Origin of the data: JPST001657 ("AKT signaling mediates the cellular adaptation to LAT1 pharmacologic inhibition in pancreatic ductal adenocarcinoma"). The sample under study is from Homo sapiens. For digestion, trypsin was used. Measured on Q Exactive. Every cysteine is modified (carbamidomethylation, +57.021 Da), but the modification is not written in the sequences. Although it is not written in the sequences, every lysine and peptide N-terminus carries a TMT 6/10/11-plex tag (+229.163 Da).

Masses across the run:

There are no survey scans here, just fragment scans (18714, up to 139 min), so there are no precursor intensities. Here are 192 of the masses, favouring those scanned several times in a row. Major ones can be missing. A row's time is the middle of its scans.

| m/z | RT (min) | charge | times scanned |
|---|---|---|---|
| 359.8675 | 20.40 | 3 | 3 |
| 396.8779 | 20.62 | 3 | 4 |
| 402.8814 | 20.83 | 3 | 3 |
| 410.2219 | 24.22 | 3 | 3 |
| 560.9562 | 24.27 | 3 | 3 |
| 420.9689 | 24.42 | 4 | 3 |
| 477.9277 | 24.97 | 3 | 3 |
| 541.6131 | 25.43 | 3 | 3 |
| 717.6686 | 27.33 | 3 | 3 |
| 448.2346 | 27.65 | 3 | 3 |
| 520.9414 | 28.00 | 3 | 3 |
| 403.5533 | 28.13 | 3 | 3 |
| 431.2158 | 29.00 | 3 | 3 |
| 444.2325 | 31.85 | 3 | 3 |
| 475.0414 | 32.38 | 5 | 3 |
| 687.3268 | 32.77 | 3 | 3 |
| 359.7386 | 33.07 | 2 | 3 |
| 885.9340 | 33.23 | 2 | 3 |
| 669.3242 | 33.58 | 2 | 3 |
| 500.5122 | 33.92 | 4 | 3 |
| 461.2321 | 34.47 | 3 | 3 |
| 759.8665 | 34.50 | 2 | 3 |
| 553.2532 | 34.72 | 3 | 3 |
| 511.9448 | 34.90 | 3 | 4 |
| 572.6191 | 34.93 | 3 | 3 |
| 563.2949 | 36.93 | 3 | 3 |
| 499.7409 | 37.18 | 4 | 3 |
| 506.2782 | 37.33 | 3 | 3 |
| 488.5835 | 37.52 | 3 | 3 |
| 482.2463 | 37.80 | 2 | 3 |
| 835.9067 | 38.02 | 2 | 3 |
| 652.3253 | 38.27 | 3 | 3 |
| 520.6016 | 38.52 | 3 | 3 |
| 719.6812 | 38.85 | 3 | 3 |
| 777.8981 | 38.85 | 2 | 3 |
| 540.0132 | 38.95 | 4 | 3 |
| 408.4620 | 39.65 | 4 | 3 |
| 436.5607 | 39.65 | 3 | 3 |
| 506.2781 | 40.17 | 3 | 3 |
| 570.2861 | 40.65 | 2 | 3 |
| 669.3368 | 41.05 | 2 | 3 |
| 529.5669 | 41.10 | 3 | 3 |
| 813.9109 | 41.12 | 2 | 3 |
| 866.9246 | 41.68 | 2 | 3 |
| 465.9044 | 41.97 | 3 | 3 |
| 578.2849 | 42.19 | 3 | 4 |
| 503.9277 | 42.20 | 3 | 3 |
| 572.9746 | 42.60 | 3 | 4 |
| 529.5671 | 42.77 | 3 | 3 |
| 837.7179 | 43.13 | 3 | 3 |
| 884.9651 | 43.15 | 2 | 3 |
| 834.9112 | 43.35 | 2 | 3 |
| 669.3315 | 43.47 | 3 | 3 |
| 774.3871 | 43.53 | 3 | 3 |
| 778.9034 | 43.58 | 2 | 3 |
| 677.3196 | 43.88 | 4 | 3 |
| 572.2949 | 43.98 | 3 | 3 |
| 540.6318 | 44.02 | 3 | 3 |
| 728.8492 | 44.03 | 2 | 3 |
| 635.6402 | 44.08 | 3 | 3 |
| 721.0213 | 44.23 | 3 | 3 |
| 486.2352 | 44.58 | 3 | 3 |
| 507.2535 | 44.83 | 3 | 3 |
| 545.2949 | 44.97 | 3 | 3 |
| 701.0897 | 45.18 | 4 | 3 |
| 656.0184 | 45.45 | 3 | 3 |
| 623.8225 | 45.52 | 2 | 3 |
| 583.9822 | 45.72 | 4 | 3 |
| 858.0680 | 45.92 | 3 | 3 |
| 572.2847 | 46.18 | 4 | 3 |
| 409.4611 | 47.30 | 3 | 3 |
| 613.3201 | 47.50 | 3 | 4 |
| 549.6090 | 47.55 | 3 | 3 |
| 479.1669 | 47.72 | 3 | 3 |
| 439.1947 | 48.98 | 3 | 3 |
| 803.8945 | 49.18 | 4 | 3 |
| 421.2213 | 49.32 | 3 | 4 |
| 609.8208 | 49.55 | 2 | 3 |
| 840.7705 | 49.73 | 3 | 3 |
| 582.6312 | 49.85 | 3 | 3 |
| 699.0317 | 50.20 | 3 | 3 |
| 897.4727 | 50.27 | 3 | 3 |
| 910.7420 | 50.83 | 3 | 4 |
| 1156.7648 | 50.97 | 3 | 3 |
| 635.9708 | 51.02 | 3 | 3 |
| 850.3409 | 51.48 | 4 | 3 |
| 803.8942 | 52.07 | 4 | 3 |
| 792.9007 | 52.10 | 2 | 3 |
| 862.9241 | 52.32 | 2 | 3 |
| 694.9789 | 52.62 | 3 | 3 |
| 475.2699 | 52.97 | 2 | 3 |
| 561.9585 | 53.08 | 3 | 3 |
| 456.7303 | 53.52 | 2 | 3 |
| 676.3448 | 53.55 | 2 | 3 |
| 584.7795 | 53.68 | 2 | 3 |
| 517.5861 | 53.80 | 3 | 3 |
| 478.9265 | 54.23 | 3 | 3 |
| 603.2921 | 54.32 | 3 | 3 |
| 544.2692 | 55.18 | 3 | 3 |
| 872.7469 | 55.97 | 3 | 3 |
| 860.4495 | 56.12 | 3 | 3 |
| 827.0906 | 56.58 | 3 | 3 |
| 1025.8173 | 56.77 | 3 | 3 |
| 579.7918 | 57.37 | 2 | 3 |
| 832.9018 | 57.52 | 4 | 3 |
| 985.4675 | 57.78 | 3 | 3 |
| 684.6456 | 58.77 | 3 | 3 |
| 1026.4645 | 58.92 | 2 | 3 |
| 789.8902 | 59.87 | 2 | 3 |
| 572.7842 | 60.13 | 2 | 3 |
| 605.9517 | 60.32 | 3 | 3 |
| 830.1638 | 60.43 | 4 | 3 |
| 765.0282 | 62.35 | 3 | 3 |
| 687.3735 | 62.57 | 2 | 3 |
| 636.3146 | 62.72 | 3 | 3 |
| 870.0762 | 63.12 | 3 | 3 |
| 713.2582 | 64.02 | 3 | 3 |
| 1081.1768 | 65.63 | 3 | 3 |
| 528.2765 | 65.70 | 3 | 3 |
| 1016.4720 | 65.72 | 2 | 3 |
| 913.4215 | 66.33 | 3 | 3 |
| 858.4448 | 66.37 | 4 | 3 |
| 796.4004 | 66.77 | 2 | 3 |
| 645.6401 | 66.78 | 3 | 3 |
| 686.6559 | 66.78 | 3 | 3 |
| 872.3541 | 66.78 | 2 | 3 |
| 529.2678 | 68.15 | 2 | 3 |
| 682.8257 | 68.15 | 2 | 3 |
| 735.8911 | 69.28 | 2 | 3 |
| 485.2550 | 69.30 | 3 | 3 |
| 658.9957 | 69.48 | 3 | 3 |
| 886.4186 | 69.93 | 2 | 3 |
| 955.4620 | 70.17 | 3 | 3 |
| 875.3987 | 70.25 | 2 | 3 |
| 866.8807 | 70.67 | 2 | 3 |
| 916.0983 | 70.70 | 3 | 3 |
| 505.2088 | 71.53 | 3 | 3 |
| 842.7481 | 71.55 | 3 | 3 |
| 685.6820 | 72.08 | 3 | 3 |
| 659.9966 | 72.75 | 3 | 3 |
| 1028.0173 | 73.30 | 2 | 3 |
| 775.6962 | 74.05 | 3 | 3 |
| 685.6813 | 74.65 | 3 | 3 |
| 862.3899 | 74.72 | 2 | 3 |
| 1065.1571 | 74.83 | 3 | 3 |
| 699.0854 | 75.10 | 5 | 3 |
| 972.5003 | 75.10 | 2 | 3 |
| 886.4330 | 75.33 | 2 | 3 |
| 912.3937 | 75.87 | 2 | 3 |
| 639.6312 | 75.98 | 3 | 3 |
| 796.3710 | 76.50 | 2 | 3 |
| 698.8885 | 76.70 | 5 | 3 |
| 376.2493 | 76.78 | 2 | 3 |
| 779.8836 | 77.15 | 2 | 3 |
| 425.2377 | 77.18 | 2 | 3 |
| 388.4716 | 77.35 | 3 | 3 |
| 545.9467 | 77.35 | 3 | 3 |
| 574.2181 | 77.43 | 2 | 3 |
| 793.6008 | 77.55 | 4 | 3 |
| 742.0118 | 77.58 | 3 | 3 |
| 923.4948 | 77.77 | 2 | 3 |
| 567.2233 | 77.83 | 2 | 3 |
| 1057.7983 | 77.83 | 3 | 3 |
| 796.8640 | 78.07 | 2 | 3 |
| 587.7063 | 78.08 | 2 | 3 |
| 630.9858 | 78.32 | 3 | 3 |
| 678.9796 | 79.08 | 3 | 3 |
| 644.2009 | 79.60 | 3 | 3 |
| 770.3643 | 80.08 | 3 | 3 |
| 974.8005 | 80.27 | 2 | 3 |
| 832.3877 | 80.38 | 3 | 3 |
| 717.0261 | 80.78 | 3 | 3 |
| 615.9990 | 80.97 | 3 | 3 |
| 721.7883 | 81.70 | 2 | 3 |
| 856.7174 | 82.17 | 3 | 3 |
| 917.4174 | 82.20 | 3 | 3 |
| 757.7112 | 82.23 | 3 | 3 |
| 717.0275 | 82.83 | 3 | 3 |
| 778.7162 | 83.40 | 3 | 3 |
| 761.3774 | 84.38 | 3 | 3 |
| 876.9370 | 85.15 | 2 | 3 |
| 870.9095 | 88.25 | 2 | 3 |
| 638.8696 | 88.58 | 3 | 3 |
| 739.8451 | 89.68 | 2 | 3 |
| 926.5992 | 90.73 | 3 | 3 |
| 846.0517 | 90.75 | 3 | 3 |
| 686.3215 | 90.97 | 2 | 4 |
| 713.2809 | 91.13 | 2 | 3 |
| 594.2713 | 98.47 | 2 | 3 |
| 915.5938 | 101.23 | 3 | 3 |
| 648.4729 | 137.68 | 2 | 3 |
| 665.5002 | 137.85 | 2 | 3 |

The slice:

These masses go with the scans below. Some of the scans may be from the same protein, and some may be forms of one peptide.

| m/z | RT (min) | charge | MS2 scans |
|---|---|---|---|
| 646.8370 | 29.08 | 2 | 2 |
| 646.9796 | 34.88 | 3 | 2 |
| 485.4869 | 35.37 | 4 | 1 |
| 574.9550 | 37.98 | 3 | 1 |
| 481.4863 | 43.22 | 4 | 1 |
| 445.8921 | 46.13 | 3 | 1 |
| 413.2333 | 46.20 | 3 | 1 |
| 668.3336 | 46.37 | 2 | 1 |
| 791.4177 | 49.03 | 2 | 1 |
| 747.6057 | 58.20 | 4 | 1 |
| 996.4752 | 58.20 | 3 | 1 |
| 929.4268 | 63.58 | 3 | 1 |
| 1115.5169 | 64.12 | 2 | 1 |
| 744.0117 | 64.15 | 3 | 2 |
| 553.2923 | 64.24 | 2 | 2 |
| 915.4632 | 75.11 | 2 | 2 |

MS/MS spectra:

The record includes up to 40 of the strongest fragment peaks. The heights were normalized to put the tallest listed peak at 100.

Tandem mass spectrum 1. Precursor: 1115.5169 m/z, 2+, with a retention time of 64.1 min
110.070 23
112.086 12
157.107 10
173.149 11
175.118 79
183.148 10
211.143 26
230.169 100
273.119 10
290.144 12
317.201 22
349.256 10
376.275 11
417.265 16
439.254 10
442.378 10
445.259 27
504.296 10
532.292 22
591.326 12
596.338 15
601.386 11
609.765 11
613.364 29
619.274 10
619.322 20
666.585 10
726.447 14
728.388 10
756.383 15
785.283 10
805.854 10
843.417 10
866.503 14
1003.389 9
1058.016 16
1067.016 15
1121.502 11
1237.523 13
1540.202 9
Top candidate: SQSSHSYDDS(+79.97)TLPLIDR - 65%; or SQSSHSYDDST(+79.97)LPLIDR - 30%
Localization is not certain.
Protein: Catenin delta-1 (CTNND1, O60716)
Fragment matches, taking the likeliest candidate: 175.118 (y1) | 290.144 (y2) | 613.364 (y5) | 726.447 (y6) | 317.201 (b1) | 445.259 (b2) | 532.292 (b3) | 619.322 (b4) | 756.383 (b5) | 843.417 (b6) | 1121.502 (b8) | 157.107 (y1-H2O) | 273.119 (y2-NH3) | 596.338 (y5-NH3) | 609.765 (b9-H2O++) | 417.265 (a2) | 504.296 (a3) | 591.326 (a4) | 728.388 (a5) | 183.148 (internal LP-CO) | 211.143 (internal LP) | 439.254 (internal PLID) | 110.070 (Imm-H) | 112.086 (Imm-R-NH3) | 230.169 (intact tag)

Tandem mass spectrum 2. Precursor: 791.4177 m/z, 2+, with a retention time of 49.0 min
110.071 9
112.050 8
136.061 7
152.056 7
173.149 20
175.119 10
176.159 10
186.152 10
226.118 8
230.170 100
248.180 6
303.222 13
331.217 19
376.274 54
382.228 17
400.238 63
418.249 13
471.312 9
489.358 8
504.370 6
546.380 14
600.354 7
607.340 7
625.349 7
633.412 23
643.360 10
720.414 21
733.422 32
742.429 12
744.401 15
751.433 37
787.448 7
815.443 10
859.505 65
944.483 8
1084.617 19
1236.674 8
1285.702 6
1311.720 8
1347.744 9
Top candidate: TS(+79.97)PQPESGIK - 99%
Protein: RILP-like protein 1 (RILPL1, Q5EBL4)
Fragment matches: 376.274 (y1) | 489.358 (y2) | 546.380 (y3) | 633.412 (y4) | 859.505 (y6) | 1084.617 (y8) | 331.217 (b1) | 400.238 (b2-H3PO4) | 625.349 (b4-H3PO4) | 303.222 (a1) | 742.429 (p-H3PO4++) | 226.118 (internal PQ) | 230.170 (intact tag)

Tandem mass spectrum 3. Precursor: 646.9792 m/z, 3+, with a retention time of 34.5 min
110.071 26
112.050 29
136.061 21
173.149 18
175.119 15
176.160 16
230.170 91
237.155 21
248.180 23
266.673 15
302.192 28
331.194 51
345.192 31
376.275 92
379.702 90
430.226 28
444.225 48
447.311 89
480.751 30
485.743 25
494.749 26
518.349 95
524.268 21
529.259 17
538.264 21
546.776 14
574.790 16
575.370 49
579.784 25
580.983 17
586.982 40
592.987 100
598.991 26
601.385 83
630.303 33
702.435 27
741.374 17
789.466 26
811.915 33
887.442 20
Top candidate: SRSES(+79.97)ETSTM(+15.99)AAK - 98%
Protein: Protein ARK2N (ARK2N, Q96B23)
Fragment matches: 376.275 (y1) | 447.311 (y2) | 518.349 (y3) | 237.155 (b2++) | 345.192 (b4++) | 601.385 (y4-CH4SO) | 702.435 (y5-CH4SO) | 789.466 (y6-CH4SO) | 379.702 (b5-H3PO4++) | 887.442 (b6-H3PO4) | 444.225 (b6-H3PO4++) | 494.749 (b7-H3PO4++) | 538.264 (b8-H3PO4++) | 230.170 (intact tag)

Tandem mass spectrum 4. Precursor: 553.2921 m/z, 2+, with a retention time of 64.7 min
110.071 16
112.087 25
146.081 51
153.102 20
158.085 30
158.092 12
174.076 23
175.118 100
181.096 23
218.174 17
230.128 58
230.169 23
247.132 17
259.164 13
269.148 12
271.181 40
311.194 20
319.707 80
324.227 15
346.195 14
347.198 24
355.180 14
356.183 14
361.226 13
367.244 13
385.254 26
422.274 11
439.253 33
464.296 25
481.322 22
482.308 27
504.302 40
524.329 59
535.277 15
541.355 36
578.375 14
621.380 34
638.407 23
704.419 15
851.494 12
Top candidate: no confident match

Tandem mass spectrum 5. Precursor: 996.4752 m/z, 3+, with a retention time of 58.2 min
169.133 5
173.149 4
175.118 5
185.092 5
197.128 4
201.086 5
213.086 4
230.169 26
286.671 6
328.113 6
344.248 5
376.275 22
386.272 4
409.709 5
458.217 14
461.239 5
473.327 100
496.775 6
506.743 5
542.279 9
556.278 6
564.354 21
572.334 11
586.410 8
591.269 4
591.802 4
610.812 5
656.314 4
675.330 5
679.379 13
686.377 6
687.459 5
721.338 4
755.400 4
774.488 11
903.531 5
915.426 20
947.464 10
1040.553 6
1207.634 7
Top candidate: RADNCS(+79.97)PVAEEETTGSAESTLPK - 99%
Protein: Protein TANC1 (TANC1, Q9C0D5)
Fragment matches: 376.275 (y1) | 473.327 (y2) | 586.410 (y3) | 687.459 (y4) | 774.488 (y5) | 903.531 (y6) | 386.272 (b1) | 572.334 (b3) | 286.671 (b3++) | 686.377 (b4) | 915.426 (b6-H3PO4) | 458.217 (b6-H3PO4++) | 506.743 (b7-H3PO4++) | 556.278 (b8-H3PO4++) | 591.802 (b9-H3PO4++) | 656.314 (b10-H3PO4++) | 169.133 (internal PV-CO) | 197.128 (internal PV) | 201.086 (internal AE) | 230.169 (intact tag)

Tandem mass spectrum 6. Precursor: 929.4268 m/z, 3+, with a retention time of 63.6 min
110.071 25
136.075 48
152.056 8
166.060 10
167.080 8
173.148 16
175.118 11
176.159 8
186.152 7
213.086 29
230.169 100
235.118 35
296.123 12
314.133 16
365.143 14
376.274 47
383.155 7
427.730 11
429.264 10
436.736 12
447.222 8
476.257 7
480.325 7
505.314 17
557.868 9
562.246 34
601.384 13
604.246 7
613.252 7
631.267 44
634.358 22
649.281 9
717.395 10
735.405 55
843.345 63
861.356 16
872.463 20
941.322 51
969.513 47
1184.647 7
Top candidate: GCDS(+79.97)PDPDTSYVLTPHTEEK - 90%
Protein: Myocyte-specific enhancer factor 2A (MEF2A, Q02078)
Fragment matches: 376.274 (y1) | 505.314 (y2) | 634.358 (y3) | 735.405 (y4) | 872.463 (y5) | 436.736 (y5++) | 969.513 (y6) | 447.222 (b2) | 562.246 (b3) | 941.322 (b6) | 717.395 (y4-H2O) | 427.730 (y5-H2O++) | 476.257 (y6-H2O++) | 631.267 (b4-H3PO4) | 843.345 (b6-H3PO4) | 213.086 (internal PD) | 235.118 (internal PH) | 296.123 (internal PDT-H2O) | 314.133 (internal PDT) | 110.071 (Imm-H) | 136.075 (Imm-Y) | 230.169 (intact tag)

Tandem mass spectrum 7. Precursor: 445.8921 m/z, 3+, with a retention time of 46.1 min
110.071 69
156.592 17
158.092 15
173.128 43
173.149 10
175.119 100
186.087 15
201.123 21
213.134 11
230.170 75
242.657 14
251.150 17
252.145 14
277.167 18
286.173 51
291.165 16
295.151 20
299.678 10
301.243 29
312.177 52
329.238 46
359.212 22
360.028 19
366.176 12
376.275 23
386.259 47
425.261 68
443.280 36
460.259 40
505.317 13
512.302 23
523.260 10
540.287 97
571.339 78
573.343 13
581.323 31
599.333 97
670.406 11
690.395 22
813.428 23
Top candidate: VGGS(+79.97)SVDLHR - 50%; or VGGSS(+79.97)VDLHR - 50%
Localization is not certain.
Protein: Catenin delta-1 (CTNND1, O60716)
Fragment matches, taking the likeliest candidate: 175.119 (y1) | 312.177 (y2) | 156.592 (y2++) | 425.261 (y3) | 213.134 (y3++) | 540.287 (y4) | 329.238 (b1) | 386.259 (b2) | 443.280 (b3) | 158.092 (y1-NH3) | 295.151 (y2-NH3) | 523.260 (y4-NH3) | 512.302 (b4-H3PO4) | 599.333 (b5-H3PO4) | 813.428 (b7-H3PO4) | 301.243 (a1) | 251.150 (internal LH) | 366.176 (internal DLH) | 110.071 (Imm-H) | 230.170 (intact tag)

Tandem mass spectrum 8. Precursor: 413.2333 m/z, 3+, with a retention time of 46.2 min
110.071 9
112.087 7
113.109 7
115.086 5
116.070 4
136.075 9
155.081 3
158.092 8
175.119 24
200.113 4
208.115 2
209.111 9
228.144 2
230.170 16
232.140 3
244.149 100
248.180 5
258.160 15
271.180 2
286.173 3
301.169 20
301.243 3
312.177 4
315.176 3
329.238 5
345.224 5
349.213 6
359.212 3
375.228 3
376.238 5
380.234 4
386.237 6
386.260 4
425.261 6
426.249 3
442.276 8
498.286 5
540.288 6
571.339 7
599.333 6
Top candidate: VGGS(-18.01)SVDLHR - 45%; or VGGSS(-18.01)VDLHR - 45%; or none of these - 10%
Localization is not certain.
Protein: Catenin delta-1 (CTNND1, O60716)
Fragment matches, taking the likeliest candidate: 175.119 (y1) | 312.177 (y2) | 425.261 (y3) | 540.288 (y4) | 329.238 (b1) | 386.260 (b2) | 599.333 (b5) | 158.092 (y1-NH3) | 301.243 (a1) | 571.339 (a5) | 110.071 (Imm-H) | 112.087 (Imm-R-NH3) | 230.170 (intact tag)

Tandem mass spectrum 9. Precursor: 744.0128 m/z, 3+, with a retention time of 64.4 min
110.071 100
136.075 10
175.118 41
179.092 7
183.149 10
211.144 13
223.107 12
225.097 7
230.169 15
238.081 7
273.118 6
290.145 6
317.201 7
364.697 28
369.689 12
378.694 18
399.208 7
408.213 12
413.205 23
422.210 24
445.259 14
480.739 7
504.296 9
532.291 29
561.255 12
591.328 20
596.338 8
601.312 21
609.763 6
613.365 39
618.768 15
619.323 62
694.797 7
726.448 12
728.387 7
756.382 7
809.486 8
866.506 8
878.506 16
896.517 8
Top candidate: SQSSHSYDDST(+79.97)LPLIDR - 80%; or SQSSHSYDDS(+79.97)TLPLIDR - 20%
Localization is not certain.
Protein: Catenin delta-1 (CTNND1, O60716)
Fragment matches, taking the likeliest candidate: 175.118 (y1) | 290.145 (y2) | 613.365 (y5) | 726.448 (y6) | 317.201 (b1) | 445.259 (b2) | 532.291 (b3) | 619.323 (b4) | 756.382 (b5) | 378.694 (b5++) | 422.210 (b6++) | 561.255 (b8++) | 618.768 (b9++) | 273.118 (y2-NH3) | 596.338 (y5-NH3) | 809.486 (y7-H3PO4) | 896.517 (y8-H3PO4) | 601.312 (b4-H2O) | 369.689 (b5-H2O++) | 413.205 (b6-H2O++) | 609.763 (b9-H2O++) | 504.296 (a3) | 591.328 (a4) | 728.387 (a5) | 183.149 (internal LP-CO) | 211.144 (internal LP) | 225.097 (internal SH) | 110.071 (Imm-H) | 136.075 (Imm-Y) | 230.169 (intact tag)

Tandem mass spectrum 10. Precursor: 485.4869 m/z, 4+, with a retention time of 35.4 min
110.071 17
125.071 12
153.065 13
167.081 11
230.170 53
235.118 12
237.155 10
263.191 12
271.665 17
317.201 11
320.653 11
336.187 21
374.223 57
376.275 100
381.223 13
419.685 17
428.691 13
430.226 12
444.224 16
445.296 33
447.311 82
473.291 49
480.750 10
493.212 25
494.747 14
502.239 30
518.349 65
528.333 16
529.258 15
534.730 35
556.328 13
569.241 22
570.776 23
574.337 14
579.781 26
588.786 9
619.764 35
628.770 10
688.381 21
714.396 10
Same neutral mass as scan 3, at another charge. A modification may sit on another residue here, which would move the fragments between the two sites. Recurring here: scan 3's b2++, y1, y2 and y3.
Top candidate: SRS(+79.97)ESETSTM(+15.99)AAK - 98%
Protein: Protein ARK2N (ARK2N, Q96B23)
Fragment matches: 376.275 (y1) | 447.311 (y2) | 518.349 (y3) | 317.201 (b1) | 237.155 (b2++) | 320.653 (b3++) | 428.691 (b5++) | 493.212 (b6++) | 271.665 (b3-H3PO4++) | 336.187 (b4-H3PO4++) | 419.685 (b5-H2O++) | 444.224 (b6-H3PO4++) | 494.747 (b7-H3PO4++) | 534.730 (b7-H2O++) | 588.786 (b9-H3PO4++) | 628.770 (b9-H2O++) | 230.170 (intact tag)

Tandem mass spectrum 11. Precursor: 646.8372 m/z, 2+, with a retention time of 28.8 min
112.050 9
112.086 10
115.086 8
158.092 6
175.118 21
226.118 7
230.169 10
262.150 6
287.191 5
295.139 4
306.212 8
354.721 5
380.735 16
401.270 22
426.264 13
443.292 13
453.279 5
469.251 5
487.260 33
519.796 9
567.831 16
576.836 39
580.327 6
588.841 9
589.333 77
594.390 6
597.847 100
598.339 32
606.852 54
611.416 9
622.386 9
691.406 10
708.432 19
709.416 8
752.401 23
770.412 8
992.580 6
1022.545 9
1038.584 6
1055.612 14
Top candidate: GRPVS(+79.97)PQSR - 99%
Protein: Protein TANC1 (TANC1, Q9C0D5)
Fragment matches: 175.118 (y1) | 262.150 (y2) | 487.260 (y4) | 287.191 (b1) | 443.292 (b2) | 158.092 (y1-NH3) | 469.251 (y4-H2O) | 752.401 (y7-H3PO4) | 426.264 (b2-NH3) | 622.386 (b4-NH3) | 708.432 (b5-H3PO4) | 354.721 (b5-H3PO4++) | 597.847 (p-H3PO4++) | 112.086 (Imm-R-NH3) | 230.169 (intact tag)

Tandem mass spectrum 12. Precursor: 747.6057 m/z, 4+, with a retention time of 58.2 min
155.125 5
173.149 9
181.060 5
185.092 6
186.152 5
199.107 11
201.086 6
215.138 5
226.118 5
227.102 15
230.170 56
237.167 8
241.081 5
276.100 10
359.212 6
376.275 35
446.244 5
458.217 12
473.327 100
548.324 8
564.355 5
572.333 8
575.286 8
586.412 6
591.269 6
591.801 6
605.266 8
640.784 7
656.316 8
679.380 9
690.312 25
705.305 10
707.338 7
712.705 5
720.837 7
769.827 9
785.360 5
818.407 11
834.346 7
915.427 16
Same neutral mass as scan 5, at another charge and at about the same time. Recurring here: scan 5's b3, y1, y2 and y3.
Top candidate: RADNCS(+79.97)PVAEEETTGSAESTLPK - 90%
Protein: Protein TANC1 (TANC1, Q9C0D5)
Fragment matches: 376.275 (y1) | 473.327 (y2) | 237.167 (y2++) | 586.412 (y3) | 572.333 (b3) | 605.266 (b8++) | 640.784 (b9++) | 705.305 (b10++) | 769.827 (b11++) | 834.346 (b12++) | 915.427 (b6-H3PO4) | 458.217 (b6-H3PO4++) | 591.801 (b9-H3PO4++) | 656.316 (b10-H3PO4++) | 720.837 (b11-H3PO4++) | 785.360 (b12-H3PO4++) | 201.086 (internal AE) | 215.138 (internal TL) | 230.170 (intact tag)

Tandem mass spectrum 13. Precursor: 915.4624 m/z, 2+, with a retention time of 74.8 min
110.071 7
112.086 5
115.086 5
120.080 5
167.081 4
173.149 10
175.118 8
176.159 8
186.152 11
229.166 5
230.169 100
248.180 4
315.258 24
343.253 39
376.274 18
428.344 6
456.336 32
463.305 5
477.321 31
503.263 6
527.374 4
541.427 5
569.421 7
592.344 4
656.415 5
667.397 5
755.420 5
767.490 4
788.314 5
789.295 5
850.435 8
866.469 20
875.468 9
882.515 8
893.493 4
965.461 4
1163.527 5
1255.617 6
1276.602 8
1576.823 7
Top candidate: LLLS(+79.97)EDEEDTK - 99%
Protein: Eukaryotic translation initiation factor 3 subunit C (EIF3C, Q99613) (or a close relative)
Fragment matches: 376.274 (y1) | 477.321 (y2) | 592.344 (y3) | 850.435 (y5) | 965.461 (y6) | 343.253 (b1) | 456.336 (b2) | 569.421 (b3) | 1163.527 (y8-H3PO4) | 1276.602 (y9-H3PO4) | 767.490 (b5-H3PO4) | 882.515 (b6-H3PO4) | 1255.617 (b9-H3PO4) | 315.258 (a1) | 428.344 (a2) | 541.427 (a3) | 866.469 (p-H3PO4++) | 230.169 (intact tag)

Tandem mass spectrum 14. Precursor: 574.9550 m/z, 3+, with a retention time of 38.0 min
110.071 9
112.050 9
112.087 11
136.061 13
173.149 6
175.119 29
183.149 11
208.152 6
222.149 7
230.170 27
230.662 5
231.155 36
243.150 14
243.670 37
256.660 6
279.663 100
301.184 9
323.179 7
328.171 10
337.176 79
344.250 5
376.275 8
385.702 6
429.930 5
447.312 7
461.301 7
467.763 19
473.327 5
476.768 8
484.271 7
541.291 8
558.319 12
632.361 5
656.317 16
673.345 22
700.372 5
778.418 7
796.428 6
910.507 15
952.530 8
Top candidate: RGDRTIYDY(+79.97)VR - 45%; or RGDRTIY(+79.97)DYVR - 30%; or RGDRT(+79.97)IYDYVR - 10%; or none of these - 15%
Localization is not certain.
Protein: Apoptosis-resistant E3 ubiquitin protein ligase 1 (AREL1, O15033)
Fragment matches, taking the likeliest candidate: 175.119 (y1) | 222.149 (b2++) | 558.319 (b3) | 279.663 (b3++) | 541.291 (b3-NH3) | 112.087 (Imm-R-NH3) | 230.170 (intact tag)

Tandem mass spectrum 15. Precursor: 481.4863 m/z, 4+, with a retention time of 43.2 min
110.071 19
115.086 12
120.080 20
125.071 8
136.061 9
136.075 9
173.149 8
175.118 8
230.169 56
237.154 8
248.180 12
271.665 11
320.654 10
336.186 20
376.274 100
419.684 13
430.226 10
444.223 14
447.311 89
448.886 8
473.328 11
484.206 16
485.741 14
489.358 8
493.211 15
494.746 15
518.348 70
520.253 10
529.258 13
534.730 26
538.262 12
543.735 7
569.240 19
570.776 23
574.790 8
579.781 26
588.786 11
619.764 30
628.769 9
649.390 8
Against scan 3, this peptide measures about 16.00 Da lighter. Recurring here: that scan's b2++, y1, y2 and y3.
Top candidate: SRS(+79.97)ESETSTMAAK - 65%; or S(+79.97)RSESETSTMAAK - 30%
Localization is not certain.
Protein: Protein ARK2N (ARK2N, Q96B23)
Fragment matches, taking the likeliest candidate: 376.274 (y1) | 447.311 (y2) | 518.348 (y3) | 649.390 (y4) | 237.154 (b2++) | 320.654 (b3++) | 493.211 (b6++) | 543.735 (b7++) | 271.665 (b3-H3PO4++) | 336.186 (b4-H3PO4++) | 419.684 (b5-H2O++) | 444.223 (b6-H3PO4++) | 484.206 (b6-H2O++) | 494.746 (b7-H3PO4++) | 534.730 (b7-H2O++) | 538.262 (b8-H3PO4++) | 588.786 (b9-H3PO4++) | 628.769 (b9-H2O++) | 230.169 (intact tag)

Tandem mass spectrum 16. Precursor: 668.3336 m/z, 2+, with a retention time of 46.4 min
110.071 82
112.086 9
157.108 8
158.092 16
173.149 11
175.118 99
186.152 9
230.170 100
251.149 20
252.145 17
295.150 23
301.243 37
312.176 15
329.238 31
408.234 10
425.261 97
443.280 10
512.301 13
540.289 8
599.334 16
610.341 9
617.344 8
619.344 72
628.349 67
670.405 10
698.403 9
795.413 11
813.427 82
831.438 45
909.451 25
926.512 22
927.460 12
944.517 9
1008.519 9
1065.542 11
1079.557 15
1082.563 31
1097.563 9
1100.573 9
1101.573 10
Top candidate: VGGS(+79.97)SVDLHR - 65%; or VGGSS(+79.97)VDLHR - 35%
Localization is not certain.
Protein: Catenin delta-1 (CTNND1, O60716)
Fragment matches, taking the likeliest candidate: 175.118 (y1) | 312.176 (y2) | 425.261 (y3) | 540.289 (y4) | 329.238 (b1) | 443.280 (b3) | 157.108 (y1-H2O) | 158.092 (y1-NH3) | 295.150 (y2-NH3) | 408.234 (y3-NH3) | 795.413 (y7-H3PO4) | 909.451 (y9-H3PO4) | 512.301 (b4-H3PO4) | 599.334 (b5-H3PO4) | 698.403 (b6-H3PO4) | 813.427 (b7-H3PO4) | 926.512 (b8-H3PO4) | 301.243 (a1) | 619.344 (p-H3PO4++) | 251.149 (internal LH) | 110.071 (Imm-H) | 112.086 (Imm-R-NH3) | 230.170 (intact tag)

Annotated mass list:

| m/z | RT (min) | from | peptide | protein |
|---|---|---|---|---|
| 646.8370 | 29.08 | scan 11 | GRPVS(+79.97)PQSR | TANC1 |
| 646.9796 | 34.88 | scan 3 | SRSES(+79.97)ETSTM(+15.99)AAK | ARK2N |
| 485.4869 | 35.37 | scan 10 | SRS(+79.97)ESETSTM(+15.99)AAK | ARK2N |
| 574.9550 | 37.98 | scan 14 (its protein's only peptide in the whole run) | RGDRTIYDY(+79.97)VR (site uncertain) | AREL1 (rests on one peptide) |
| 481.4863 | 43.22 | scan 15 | SRS(+79.97)ESETSTMAAK (site uncertain) | ARK2N |
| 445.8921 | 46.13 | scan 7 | VGGS(+79.97)SVDLHR (site uncertain) | CTNND1 |
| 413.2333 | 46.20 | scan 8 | VGGS(-18.01)SVDLHR (site uncertain) | CTNND1 |
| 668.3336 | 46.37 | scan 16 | VGGS(+79.97)SVDLHR (site uncertain) | CTNND1 |
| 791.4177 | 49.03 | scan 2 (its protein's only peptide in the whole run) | TS(+79.97)PQPESGIK | RILPL1 (rests on one peptide) |
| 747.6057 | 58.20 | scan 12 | RADNCS(+79.97)PVAEEETTGSAESTLPK | TANC1 |
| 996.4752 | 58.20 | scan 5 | RADNCS(+79.97)PVAEEETTGSAESTLPK | TANC1 |
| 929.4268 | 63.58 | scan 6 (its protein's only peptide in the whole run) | GCDS(+79.97)PDPDTSYVLTPHTEEK | MEF2A (rests on one peptide) |
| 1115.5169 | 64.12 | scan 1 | SQSSHSYDDS(+79.97)TLPLIDR (site uncertain) | CTNND1 |
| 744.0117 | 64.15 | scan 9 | SQSSHSYDDST(+79.97)LPLIDR (site uncertain) | CTNND1 |
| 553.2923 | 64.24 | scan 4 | no label | - |
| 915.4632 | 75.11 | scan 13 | LLLS(+79.97)EDEEDTK | EIF3C (or a close relative) |

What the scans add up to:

- Scans 1, 7, 8, 9 and 16: 2 peptides of Catenin delta-1 (CTNND1, O60716). These scans cover residues 265-274 and 859-875 of its 968 residues.
- Scans 5, 11 and 12: 2 peptides of Protein TANC1 (TANC1, Q9C0D5). These scans cover residues 265-287 and 1499-1507 of its 1861 residues.